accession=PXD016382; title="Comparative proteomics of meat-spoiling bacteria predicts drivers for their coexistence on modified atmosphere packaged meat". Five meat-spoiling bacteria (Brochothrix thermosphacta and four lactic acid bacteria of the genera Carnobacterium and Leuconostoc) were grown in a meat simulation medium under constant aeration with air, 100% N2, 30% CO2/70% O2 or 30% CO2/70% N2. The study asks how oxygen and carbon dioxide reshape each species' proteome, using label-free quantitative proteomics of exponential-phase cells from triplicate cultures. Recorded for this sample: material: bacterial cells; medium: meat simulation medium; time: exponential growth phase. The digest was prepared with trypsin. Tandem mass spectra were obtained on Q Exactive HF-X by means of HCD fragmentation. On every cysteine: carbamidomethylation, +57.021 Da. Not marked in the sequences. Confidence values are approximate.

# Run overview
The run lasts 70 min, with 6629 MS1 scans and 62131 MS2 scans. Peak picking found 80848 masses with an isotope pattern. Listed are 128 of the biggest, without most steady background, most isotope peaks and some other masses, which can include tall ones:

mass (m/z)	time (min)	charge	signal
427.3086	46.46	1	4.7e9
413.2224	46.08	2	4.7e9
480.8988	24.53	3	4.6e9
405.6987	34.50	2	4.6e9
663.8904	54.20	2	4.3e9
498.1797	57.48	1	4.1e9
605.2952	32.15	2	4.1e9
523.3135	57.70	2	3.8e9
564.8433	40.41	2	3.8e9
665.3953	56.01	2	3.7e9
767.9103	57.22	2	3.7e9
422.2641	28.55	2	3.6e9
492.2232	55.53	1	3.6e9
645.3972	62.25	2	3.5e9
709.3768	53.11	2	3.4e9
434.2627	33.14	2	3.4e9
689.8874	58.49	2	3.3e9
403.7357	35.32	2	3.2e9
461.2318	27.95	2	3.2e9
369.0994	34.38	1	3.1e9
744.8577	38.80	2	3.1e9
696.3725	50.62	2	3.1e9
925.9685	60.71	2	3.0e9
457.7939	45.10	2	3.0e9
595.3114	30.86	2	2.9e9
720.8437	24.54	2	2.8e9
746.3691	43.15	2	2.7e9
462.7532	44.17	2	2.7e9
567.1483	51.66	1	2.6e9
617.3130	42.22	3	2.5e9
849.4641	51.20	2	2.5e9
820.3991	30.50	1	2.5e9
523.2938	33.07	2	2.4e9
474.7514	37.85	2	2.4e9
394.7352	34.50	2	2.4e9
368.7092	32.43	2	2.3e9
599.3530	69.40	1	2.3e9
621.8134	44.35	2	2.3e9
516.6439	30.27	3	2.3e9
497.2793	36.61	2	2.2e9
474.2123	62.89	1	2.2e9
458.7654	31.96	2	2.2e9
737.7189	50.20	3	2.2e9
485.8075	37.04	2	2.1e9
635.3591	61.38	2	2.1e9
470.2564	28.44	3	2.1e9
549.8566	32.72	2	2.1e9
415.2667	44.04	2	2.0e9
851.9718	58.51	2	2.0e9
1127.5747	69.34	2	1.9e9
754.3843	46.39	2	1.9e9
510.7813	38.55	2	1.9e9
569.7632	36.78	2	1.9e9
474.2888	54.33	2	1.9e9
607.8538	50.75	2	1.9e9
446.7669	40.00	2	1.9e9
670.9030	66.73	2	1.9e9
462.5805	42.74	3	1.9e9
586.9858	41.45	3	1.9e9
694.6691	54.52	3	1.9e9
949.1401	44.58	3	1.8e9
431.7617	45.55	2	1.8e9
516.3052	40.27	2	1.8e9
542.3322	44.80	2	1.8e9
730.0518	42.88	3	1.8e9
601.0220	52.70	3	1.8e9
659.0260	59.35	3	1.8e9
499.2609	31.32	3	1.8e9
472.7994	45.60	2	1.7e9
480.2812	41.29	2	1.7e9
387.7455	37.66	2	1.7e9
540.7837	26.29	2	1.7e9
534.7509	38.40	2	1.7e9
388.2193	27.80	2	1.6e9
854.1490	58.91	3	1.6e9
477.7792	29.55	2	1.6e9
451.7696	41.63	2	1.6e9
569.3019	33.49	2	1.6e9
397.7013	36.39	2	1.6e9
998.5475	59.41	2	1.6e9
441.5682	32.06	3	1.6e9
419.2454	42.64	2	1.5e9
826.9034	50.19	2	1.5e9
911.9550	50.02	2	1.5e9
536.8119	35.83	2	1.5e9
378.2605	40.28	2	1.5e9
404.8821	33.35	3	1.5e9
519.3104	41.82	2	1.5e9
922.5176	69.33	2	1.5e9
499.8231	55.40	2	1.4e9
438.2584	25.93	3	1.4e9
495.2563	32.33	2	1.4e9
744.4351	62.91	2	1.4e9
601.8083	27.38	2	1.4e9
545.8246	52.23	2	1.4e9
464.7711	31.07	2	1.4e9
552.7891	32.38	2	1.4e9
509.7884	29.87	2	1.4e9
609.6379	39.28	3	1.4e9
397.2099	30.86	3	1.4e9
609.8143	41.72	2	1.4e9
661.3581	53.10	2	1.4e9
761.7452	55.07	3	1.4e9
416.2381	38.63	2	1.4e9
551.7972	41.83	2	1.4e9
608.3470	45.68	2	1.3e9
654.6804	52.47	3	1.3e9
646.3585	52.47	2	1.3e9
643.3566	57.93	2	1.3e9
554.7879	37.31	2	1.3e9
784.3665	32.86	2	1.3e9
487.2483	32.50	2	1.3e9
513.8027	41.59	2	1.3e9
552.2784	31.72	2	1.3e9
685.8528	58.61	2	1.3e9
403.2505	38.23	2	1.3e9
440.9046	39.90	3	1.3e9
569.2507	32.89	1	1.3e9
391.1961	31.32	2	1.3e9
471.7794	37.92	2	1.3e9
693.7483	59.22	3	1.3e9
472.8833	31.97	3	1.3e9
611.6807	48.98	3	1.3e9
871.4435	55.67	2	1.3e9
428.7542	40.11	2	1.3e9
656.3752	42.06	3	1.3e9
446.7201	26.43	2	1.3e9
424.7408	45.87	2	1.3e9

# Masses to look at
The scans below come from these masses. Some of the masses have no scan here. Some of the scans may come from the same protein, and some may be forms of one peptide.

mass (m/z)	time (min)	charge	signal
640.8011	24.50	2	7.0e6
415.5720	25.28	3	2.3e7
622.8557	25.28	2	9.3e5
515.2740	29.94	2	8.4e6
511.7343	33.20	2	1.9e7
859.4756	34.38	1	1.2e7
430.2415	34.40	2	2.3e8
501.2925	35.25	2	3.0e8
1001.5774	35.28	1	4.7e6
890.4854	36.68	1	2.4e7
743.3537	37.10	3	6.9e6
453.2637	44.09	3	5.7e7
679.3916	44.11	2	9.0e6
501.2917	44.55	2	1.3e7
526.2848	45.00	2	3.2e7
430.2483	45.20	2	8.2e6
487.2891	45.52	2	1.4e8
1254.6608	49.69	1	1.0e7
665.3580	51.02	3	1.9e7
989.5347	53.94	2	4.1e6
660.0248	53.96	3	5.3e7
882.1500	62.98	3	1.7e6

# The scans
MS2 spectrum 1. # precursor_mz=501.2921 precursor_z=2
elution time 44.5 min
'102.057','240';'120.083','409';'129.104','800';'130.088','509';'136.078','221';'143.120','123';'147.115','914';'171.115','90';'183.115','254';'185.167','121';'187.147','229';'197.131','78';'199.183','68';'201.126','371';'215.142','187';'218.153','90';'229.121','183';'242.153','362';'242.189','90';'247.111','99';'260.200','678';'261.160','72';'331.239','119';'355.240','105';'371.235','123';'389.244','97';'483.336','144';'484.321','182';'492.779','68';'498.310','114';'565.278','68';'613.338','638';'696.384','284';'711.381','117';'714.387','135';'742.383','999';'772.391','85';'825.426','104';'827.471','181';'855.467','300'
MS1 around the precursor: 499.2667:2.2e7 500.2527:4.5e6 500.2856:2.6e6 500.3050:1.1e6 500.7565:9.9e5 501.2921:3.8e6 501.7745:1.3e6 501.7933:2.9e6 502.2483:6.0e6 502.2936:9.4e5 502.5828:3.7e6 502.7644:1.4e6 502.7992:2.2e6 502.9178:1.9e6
Annotated peaks: 102.057 = imm(E), 129.104 = y1-H2O, 130.088 = y1-NH3, 147.115 = y1, 201.126 = DL-CO internal, 229.121 = DL internal, 242.189 = y2-H2O, 260.200 = y2, 371.235 = y3-H2O, 389.244 = y3, 492.779 = p-NH3++, 498.310 = b4, 613.338 = b5, 714.387 = a6, 742.383 = b6, 827.471 = a7, 855.467 = b7
Match: RDLIDELK - 99%

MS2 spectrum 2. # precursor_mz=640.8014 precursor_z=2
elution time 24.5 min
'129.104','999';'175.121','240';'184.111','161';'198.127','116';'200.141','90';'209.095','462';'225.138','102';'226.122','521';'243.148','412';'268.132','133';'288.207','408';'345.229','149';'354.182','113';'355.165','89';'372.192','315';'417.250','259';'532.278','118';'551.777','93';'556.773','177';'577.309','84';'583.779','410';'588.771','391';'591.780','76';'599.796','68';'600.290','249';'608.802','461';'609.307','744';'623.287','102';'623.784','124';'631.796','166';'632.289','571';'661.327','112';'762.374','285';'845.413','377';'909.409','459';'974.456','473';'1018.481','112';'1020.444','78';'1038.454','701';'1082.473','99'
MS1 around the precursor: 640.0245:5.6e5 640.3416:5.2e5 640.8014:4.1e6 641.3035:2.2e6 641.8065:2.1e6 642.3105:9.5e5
Annotated peaks: 175.121 = y1, 225.138 = b2-H2O, 226.122 = b2-NH3, 243.148 = b2, 288.207 = y2, 354.182 = b3-H2O, 355.165 = b3-NH3, 372.192 = b3, 417.250 = y3, 532.278 = y4, 551.777 = y9-CH4SO++, 583.779 = y9++, 608.802 = p-CH4SO++, 631.796 = p-H2O++, 632.289 = p-NH3++, 661.327 = y5, 762.374 = y6, 845.413 = y7-CH4SO, 909.409 = y7, 974.456 = y8-CH4SO, 1020.444 = y8-H2O, 1038.454 = y8
Match: NKEM[Oxidation]TEDELR - 99%

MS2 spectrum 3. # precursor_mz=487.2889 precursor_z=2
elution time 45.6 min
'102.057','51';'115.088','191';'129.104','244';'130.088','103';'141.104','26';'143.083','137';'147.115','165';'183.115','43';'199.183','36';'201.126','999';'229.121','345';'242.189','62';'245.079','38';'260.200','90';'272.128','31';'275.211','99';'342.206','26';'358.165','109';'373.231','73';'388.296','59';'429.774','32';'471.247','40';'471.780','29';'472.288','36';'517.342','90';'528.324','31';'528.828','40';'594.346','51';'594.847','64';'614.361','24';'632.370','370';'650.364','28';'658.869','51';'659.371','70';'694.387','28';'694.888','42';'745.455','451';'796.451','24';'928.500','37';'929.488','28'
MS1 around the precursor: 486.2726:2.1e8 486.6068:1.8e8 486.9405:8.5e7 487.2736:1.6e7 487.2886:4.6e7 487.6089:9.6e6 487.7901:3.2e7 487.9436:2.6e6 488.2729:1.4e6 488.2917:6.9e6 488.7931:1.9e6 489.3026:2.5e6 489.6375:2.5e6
Annotated peaks: 102.057 = imm(E), 129.104 = y1-H2O, 130.088 = y1-NH3, 147.115 = y1, 201.126 = a2, 229.121 = b2, 242.189 = LK internal, 245.079 = DE internal, 275.211 = y2, 342.206 = b3, 358.165 = IDE internal, 373.231 = y6++, 388.296 = y3, 429.774 = y7++, 471.247 = LIDE internal, 517.342 = y4, 614.361 = y5-H2O, 632.370 = y5, 745.455 = y6
Match: DLIDELKK - 95%

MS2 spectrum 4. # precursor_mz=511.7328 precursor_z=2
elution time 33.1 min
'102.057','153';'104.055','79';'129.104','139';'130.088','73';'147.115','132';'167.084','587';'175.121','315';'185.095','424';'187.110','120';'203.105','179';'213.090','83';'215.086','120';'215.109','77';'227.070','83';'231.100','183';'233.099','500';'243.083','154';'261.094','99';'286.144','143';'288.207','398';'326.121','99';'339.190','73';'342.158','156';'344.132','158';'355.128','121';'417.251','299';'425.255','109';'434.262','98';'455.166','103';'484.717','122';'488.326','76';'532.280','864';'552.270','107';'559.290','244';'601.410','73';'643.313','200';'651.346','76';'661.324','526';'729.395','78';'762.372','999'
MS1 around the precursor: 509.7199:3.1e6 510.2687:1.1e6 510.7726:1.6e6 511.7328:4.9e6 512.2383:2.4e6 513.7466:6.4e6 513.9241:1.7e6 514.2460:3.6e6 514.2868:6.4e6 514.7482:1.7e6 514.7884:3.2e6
Compared with scan 2, the neutral mass is about 258.14 Da lighter. Recurring here: that scan's y1, y2, y3, y4, y5 and y6.
Annotated peaks: 102.057 = a1, 104.055 = imm(M), 175.121 = y1, 203.105 = TE-CO internal, 213.090 = TE-H2O internal, 231.100 = TE internal, 233.099 = a2, 243.083 = b2-H2O, 261.094 = b2, 288.207 = y2, 344.132 = b3-H2O, 417.251 = y3, 532.280 = y4, 643.313 = y5-H2O, 661.324 = y5, 762.372 = y6
Match: EMTEDELR - 98%

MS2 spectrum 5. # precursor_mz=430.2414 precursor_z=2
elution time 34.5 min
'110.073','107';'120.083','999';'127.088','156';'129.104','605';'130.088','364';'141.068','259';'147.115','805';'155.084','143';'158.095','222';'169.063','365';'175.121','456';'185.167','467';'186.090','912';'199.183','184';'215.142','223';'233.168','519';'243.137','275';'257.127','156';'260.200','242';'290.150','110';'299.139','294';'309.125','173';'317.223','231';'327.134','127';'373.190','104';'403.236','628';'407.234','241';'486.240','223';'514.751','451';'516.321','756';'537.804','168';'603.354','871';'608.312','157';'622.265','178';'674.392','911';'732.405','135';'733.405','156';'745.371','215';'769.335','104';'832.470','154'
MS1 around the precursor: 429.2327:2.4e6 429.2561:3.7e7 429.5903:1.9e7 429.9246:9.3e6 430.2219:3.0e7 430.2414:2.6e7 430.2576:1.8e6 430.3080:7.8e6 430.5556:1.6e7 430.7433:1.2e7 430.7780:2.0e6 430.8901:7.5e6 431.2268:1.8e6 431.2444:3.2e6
Annotated peaks: 158.095 = a2, 169.063 = b2-NH3, 175.121 = y1, 186.090 = b2, 257.127 = b3, 290.150 = y2, 327.134 = b4-NH3, 403.236 = y3, 516.321 = y4, 603.354 = y5, 674.392 = y6
Match: ANASILDR - 99%

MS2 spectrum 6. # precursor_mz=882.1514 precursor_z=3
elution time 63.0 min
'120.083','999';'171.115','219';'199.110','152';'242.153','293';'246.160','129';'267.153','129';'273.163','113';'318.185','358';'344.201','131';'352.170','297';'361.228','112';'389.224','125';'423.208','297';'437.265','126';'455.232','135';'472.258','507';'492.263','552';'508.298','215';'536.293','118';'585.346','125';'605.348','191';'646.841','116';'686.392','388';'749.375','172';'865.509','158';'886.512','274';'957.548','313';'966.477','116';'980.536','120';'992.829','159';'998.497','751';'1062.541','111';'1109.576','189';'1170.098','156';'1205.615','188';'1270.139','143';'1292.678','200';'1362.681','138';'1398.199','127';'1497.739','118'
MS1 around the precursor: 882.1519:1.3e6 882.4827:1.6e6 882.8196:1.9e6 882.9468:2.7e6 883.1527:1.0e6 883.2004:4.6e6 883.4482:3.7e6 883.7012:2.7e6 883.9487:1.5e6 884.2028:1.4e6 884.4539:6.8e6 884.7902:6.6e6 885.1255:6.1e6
Annotated peaks: 242.153 = b2, 246.160 = y2, 455.232 = y4-NH3, 472.258 = y4, 585.346 = y5, 686.392 = y6, 886.512 = y8, 957.548 = y9
Match: IQVEYYGAPTPLNQLASITIPEAR - 90%

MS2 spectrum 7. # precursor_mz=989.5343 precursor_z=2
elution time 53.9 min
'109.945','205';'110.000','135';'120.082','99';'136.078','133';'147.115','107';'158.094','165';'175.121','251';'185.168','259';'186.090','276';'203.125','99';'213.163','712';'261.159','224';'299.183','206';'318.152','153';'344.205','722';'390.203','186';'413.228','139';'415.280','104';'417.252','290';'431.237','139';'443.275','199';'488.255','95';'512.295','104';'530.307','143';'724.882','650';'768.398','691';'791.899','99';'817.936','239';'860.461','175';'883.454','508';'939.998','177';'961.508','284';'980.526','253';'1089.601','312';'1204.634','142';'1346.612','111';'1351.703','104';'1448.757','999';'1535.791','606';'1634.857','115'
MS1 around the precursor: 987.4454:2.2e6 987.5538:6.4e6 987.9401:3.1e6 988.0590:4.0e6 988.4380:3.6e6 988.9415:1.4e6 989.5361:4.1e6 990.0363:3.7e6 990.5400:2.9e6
Annotated peaks: 120.082 = imm(F), 158.094 = y1-NH3, 175.121 = y1, 185.168 = a2, 213.163 = b2, 318.152 = MVS internal, 344.205 = b3, 415.280 = a4, 417.252 = y3, 431.237 = LMVS internal, 443.275 = b4, 488.255 = PFDK internal, 512.295 = b5-H2O, 530.307 = b5, 724.882 = y12++, 768.398 = y13++, 817.936 = y14++, 860.461 = y7, 883.454 = y15++, 939.998 = y16++, 961.508 = y8, 980.526 = p-H2O++, 1089.601 = y9, 1204.634 = y10, 1351.703 = y11, 1448.757 = y12, 1535.791 = y13, 1634.857 = y14
Match: VLMVSPFDKTSLQDIER - 99%

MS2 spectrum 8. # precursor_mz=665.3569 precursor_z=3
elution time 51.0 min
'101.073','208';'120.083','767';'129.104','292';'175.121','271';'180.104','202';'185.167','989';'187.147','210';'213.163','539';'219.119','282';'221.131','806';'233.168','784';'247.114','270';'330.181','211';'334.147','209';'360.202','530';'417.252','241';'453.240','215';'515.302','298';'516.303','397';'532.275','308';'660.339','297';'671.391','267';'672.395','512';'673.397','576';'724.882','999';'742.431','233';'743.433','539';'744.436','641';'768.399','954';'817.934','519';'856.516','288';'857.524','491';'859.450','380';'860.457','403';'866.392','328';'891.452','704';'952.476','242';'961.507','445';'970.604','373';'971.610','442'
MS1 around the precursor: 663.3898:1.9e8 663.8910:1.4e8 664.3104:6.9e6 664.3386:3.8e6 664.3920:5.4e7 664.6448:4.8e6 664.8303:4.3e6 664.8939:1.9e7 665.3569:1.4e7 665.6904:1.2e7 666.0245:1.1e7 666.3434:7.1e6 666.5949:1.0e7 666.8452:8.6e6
Relative to scan 7, the neutral mass is about 15.99 Da heavier. Shared peaks include scan 7's b2, y1, y3, y7, y8, y12++, y13++ and y14++. Moved by the same mass, divided by the ion's charge: that scan's b3 to 360.202, y15++ to 891.452.
Annotated peaks: 101.073 = imm(Q), 120.083 = imm(F), 175.121 = y1, 185.167 = a2, 213.163 = b2, 219.119 = M[Oxidation]V-CO internal, 247.114 = M[Oxidation]V internal, 334.147 = M[Oxidation]VS internal, 360.202 = b3, 417.252 = y3, 532.275 = y4, 660.339 = y5, 724.882 = y12++, 768.399 = y13++, 817.934 = y14++, 859.450 = y15-CH4SO++, 860.457 = y7, 891.452 = y15++, 961.507 = y8
Match: VLM[Oxidation]VSPFDKTSLQDIER - 99%

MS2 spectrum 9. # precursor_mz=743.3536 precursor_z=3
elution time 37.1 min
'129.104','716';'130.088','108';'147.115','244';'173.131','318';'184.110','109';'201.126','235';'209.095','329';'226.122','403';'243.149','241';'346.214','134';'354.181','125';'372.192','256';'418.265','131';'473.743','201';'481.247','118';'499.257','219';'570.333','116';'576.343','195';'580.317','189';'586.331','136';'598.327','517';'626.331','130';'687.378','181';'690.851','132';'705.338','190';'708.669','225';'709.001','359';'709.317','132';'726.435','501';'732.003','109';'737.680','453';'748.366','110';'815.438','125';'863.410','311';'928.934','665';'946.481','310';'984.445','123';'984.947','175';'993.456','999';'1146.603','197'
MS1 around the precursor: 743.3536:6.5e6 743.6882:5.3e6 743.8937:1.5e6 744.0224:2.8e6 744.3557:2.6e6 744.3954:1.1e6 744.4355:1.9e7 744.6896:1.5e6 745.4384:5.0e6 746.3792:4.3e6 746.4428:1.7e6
Annotated peaks: 129.104 = y1-H2O, 130.088 = y1-NH3, 147.115 = y1, 226.122 = b2-NH3, 243.149 = b2, 346.214 = y3, 354.181 = b3-H2O, 372.192 = b3, 626.331 = y10++, 690.851 = y11++, 705.338 = y17+++, 737.680 = p-NH3+++, 748.366 = y12++, 863.410 = y14++, 928.934 = y15++, 984.445 = y16-H2O++, 984.947 = y16-NH3++, 993.456 = y16++
Match: NKEMTEDELRNYETEAQK - 99%

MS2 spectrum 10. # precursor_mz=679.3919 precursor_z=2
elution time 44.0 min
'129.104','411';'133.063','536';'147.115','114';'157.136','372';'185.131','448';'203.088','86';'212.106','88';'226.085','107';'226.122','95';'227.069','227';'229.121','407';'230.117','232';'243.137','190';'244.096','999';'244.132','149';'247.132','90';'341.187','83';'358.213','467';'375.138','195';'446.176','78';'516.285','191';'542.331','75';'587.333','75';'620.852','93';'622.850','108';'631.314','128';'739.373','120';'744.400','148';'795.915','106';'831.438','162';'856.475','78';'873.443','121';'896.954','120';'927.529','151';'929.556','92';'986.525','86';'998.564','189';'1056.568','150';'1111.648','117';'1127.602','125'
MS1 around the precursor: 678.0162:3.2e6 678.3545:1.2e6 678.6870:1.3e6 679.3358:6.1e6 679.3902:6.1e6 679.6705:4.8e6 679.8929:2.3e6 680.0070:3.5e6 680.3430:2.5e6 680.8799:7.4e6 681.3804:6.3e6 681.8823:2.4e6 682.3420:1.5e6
Annotated peaks: 157.136 = a2, 185.131 = b2, 229.121 = y2-H2O, 247.132 = y2, 587.333 = y10++, 620.852 = b11++, 622.850 = y11++, 998.564 = b9, 1111.648 = b10
Match: IAADKEKELLEV - 90%
Looks chimeric with: DQMAIDKTM[Oxidation]IELDGTPNK (3+), giving 147.115 = y1, 244.096 = b2, 358.213 = y3, 375.138 = b3, 446.176 = b4, 516.285 = y5, 631.314 = y6, 744.400 = y7, 873.443 = y8, 986.525 = y9

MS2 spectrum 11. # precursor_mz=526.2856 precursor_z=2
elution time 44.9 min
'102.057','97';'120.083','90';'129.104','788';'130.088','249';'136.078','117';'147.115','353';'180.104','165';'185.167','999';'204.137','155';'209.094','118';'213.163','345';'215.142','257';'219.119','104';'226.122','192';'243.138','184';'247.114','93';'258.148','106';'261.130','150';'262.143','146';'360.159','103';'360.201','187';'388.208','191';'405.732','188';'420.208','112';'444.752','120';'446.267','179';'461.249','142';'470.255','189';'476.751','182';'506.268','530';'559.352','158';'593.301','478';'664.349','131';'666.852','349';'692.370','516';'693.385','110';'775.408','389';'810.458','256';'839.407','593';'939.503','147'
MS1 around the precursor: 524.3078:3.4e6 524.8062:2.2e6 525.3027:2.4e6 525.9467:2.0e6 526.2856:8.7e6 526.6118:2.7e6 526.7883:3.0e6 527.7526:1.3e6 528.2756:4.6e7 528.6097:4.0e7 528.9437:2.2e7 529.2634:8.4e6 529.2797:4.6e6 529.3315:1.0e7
Relative to scan 8, the neutral mass is about 942.49 Da lighter. Recurring here: that scan's b2 and b3. Moved by the same mass, divided by the ion's charge: that scan's y15++ to 420.208 (y7++ here).
Annotated peaks: 120.083 = imm(F), 129.104 = y1-H2O, 130.088 = y1-NH3, 147.115 = y1, 185.167 = a2, 213.163 = b2, 219.119 = M[Oxidation]V-CO internal, 247.114 = M[Oxidation]V internal, 261.130 = LM[Oxidation] internal, 262.143 = y2, 360.159 = PFD internal, 360.201 = b3, 388.208 = y7-CH4SO++, 420.208 = y7++, 444.752 = y8-CH4SO++, 476.751 = y8++, 506.268 = y4, 593.301 = y5, 692.370 = y6, 775.408 = y7-CH4SO, 839.407 = y7
Match: VLM[Oxidation]VSPFDK - 99%

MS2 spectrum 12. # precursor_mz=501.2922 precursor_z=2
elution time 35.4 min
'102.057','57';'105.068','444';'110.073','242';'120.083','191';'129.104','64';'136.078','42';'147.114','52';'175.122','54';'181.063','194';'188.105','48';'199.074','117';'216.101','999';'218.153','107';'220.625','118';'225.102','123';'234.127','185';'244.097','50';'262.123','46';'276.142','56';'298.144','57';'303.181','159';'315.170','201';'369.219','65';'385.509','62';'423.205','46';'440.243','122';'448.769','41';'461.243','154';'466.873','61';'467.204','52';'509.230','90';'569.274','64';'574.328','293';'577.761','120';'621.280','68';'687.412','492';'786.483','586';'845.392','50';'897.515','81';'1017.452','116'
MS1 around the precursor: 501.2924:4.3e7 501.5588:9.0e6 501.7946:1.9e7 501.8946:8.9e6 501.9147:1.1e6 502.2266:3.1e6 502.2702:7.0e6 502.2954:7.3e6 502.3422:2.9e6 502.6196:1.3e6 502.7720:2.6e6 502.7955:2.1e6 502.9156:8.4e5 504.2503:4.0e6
Annotated peaks: 102.057 = imm(E), 129.104 = y1-H2O, 147.114 = y1, 188.105 = a2, 199.074 = b2-NH3, 216.101 = b2, 218.153 = y2, 244.097 = NE internal, 298.144 = b3-NH3, 315.170 = b3, 448.769 = y8-H2O++, 461.243 = y4, 574.328 = y5, 687.412 = y6, 786.483 = y7, 897.515 = y8-NH3
Match: SQVLLNEAK - 99%

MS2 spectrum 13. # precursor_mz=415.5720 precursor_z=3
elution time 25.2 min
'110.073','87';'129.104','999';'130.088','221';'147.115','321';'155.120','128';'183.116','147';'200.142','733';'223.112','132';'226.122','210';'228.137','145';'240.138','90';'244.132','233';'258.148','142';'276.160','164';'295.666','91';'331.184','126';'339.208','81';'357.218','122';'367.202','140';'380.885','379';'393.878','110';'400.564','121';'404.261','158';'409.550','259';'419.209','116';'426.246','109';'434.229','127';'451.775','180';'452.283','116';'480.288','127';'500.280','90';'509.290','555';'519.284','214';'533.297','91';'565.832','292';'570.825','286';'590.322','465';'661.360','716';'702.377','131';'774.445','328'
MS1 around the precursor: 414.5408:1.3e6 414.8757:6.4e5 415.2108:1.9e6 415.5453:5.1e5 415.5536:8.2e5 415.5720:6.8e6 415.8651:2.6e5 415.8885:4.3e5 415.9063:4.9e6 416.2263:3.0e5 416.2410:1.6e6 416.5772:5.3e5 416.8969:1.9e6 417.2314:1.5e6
Annotated peaks: 129.104 = y1-H2O, 130.088 = y1-NH3, 147.115 = y1, 200.142 = a2, 228.137 = b2, 244.132 = DK internal, 258.148 = y2-H2O, 276.160 = y2, 295.666 = y5++, 331.184 = y6++, 357.218 = LDK internal, 451.775 = y8++, 500.280 = y9-H2O++, 509.290 = y9++, 519.284 = y4, 565.832 = y10++, 590.322 = y5, 661.360 = y6, 774.445 = y7
Match: NLDKIAADKEK - 99%

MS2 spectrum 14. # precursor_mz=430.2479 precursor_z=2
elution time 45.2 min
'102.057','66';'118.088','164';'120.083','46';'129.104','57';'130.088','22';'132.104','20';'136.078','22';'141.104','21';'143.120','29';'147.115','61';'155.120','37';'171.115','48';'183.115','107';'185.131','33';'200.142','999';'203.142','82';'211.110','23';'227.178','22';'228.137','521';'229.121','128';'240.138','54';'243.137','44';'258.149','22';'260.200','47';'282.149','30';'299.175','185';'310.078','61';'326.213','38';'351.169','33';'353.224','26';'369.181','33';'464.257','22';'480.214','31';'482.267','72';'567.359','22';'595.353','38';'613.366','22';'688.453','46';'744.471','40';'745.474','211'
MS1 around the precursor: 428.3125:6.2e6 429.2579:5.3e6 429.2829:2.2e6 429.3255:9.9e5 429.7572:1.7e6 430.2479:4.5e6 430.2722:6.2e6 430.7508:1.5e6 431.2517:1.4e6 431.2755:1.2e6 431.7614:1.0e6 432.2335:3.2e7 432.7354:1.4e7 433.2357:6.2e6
Annotated peaks: 102.057 = a1, 118.088 = y1, 229.121 = y2-H2O, 240.138 = b2-H2O, 258.149 = b2, 369.181 = b3-H2O, 482.267 = b4-H2O, 595.353 = b5-H2O, 613.366 = b5
Match: EKELLEV - 90%

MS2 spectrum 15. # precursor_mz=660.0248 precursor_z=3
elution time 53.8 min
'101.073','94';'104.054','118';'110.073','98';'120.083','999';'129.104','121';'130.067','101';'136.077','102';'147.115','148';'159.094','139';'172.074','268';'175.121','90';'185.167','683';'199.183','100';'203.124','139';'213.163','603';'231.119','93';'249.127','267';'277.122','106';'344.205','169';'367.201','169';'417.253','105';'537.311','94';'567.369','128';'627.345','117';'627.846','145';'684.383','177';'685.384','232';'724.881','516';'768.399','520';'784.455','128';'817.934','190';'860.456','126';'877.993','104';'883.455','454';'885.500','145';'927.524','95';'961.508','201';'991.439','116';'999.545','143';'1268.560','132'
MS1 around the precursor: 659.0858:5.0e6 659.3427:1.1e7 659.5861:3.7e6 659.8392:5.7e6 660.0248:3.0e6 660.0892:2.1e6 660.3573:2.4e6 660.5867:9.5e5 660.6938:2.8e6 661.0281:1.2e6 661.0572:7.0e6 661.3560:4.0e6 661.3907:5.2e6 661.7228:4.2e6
The same neutral mass as scan 7, at another charge and at about the same time. Shared peaks include that scan's y1, y3, y7, y8, y12++, y13++, y14++ and y15++.
Annotated peaks: 101.073 = imm(Q), 104.054 = imm(M), 120.083 = imm(F), 175.121 = y1, 185.167 = a2, 203.124 = MV-CO internal, 213.163 = b2, 231.119 = MV internal, 344.205 = b3, 417.253 = y3, 724.881 = y12++, 768.399 = y13++, 817.934 = y14++, 860.456 = y7, 883.455 = y15++, 961.508 = y8, 999.545 = b9-H2O
Match: VLMVSPFDKTSLQDIER - 99%

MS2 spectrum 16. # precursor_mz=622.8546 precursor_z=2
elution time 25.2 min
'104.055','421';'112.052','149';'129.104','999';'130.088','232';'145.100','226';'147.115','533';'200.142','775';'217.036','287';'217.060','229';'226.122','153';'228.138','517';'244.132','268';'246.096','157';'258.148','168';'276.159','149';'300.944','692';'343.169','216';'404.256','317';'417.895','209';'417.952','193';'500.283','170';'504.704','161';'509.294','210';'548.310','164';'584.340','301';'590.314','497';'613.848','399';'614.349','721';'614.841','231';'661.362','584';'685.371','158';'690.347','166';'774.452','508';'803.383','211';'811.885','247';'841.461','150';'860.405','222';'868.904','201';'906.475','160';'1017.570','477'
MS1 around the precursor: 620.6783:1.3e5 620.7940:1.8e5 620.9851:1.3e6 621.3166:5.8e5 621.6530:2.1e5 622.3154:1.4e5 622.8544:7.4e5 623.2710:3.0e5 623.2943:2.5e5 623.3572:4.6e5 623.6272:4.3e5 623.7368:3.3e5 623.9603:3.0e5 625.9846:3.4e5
Same neutral mass as scan 13, in a different charge state and at about the same time. The peaks in common include that scan's b2, y1, y2, y5, y6, y7 and y9++.
Annotated peaks: 129.104 = y1-H2O, 130.088 = y1-NH3, 147.115 = y1, 200.142 = a2, 228.138 = b2, 258.148 = y2-H2O, 276.159 = y2, 343.169 = b3, 404.256 = y3, 500.283 = y9-H2O++, 509.294 = y9++, 584.340 = b5, 590.314 = y5, 613.848 = p-H2O++, 614.349 = p-NH3++, 661.362 = y6, 774.452 = y7, 841.461 = b8, 1017.570 = y9
Match: NLDKIAADKEK - 99%

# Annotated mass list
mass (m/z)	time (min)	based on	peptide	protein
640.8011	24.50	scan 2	NKEM[Oxidation]TEDELR	frr
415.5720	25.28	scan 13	NLDKIAADKEK	frr
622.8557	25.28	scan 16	NLDKIAADKEK	frr
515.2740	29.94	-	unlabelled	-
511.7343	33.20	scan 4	EMTEDELR	frr
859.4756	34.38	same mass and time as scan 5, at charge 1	ANASILDR	frr
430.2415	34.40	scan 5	ANASILDR	frr
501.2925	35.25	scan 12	SQVLLNEAK	frr
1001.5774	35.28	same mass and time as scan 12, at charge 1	SQVLLNEAK	frr
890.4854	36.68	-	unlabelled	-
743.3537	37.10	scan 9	NKEMTEDELRNYETEAQK	frr
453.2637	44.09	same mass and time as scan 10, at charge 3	IAADKEKELLEV	frr
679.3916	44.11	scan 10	IAADKEKELLEV	frr
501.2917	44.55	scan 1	RDLIDELK	frr
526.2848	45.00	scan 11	VLM[Oxidation]VSPFDK	frr
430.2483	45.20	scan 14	EKELLEV	frr
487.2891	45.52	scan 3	DLIDELKK	frr
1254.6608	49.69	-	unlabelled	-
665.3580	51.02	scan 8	VLM[Oxidation]VSPFDKTSLQDIER	frr
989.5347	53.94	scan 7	VLMVSPFDKTSLQDIER	frr
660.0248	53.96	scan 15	VLMVSPFDKTSLQDIER	frr
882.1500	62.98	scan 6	IQVEYYGAPTPLNQLASITIPEAR	frr

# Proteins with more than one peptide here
- Scans 1, 2, 3, 4, 5, 6, 7, 8, 9, 10, 11, 12, 13, 14, 15 and 16: 13 peptides of Ribosome-recycling factor (frr, A0AAW9K1A7). These scans cover residues 2-10, 32-80, 133-141, 145-162 and 170-185 of its 185 residues.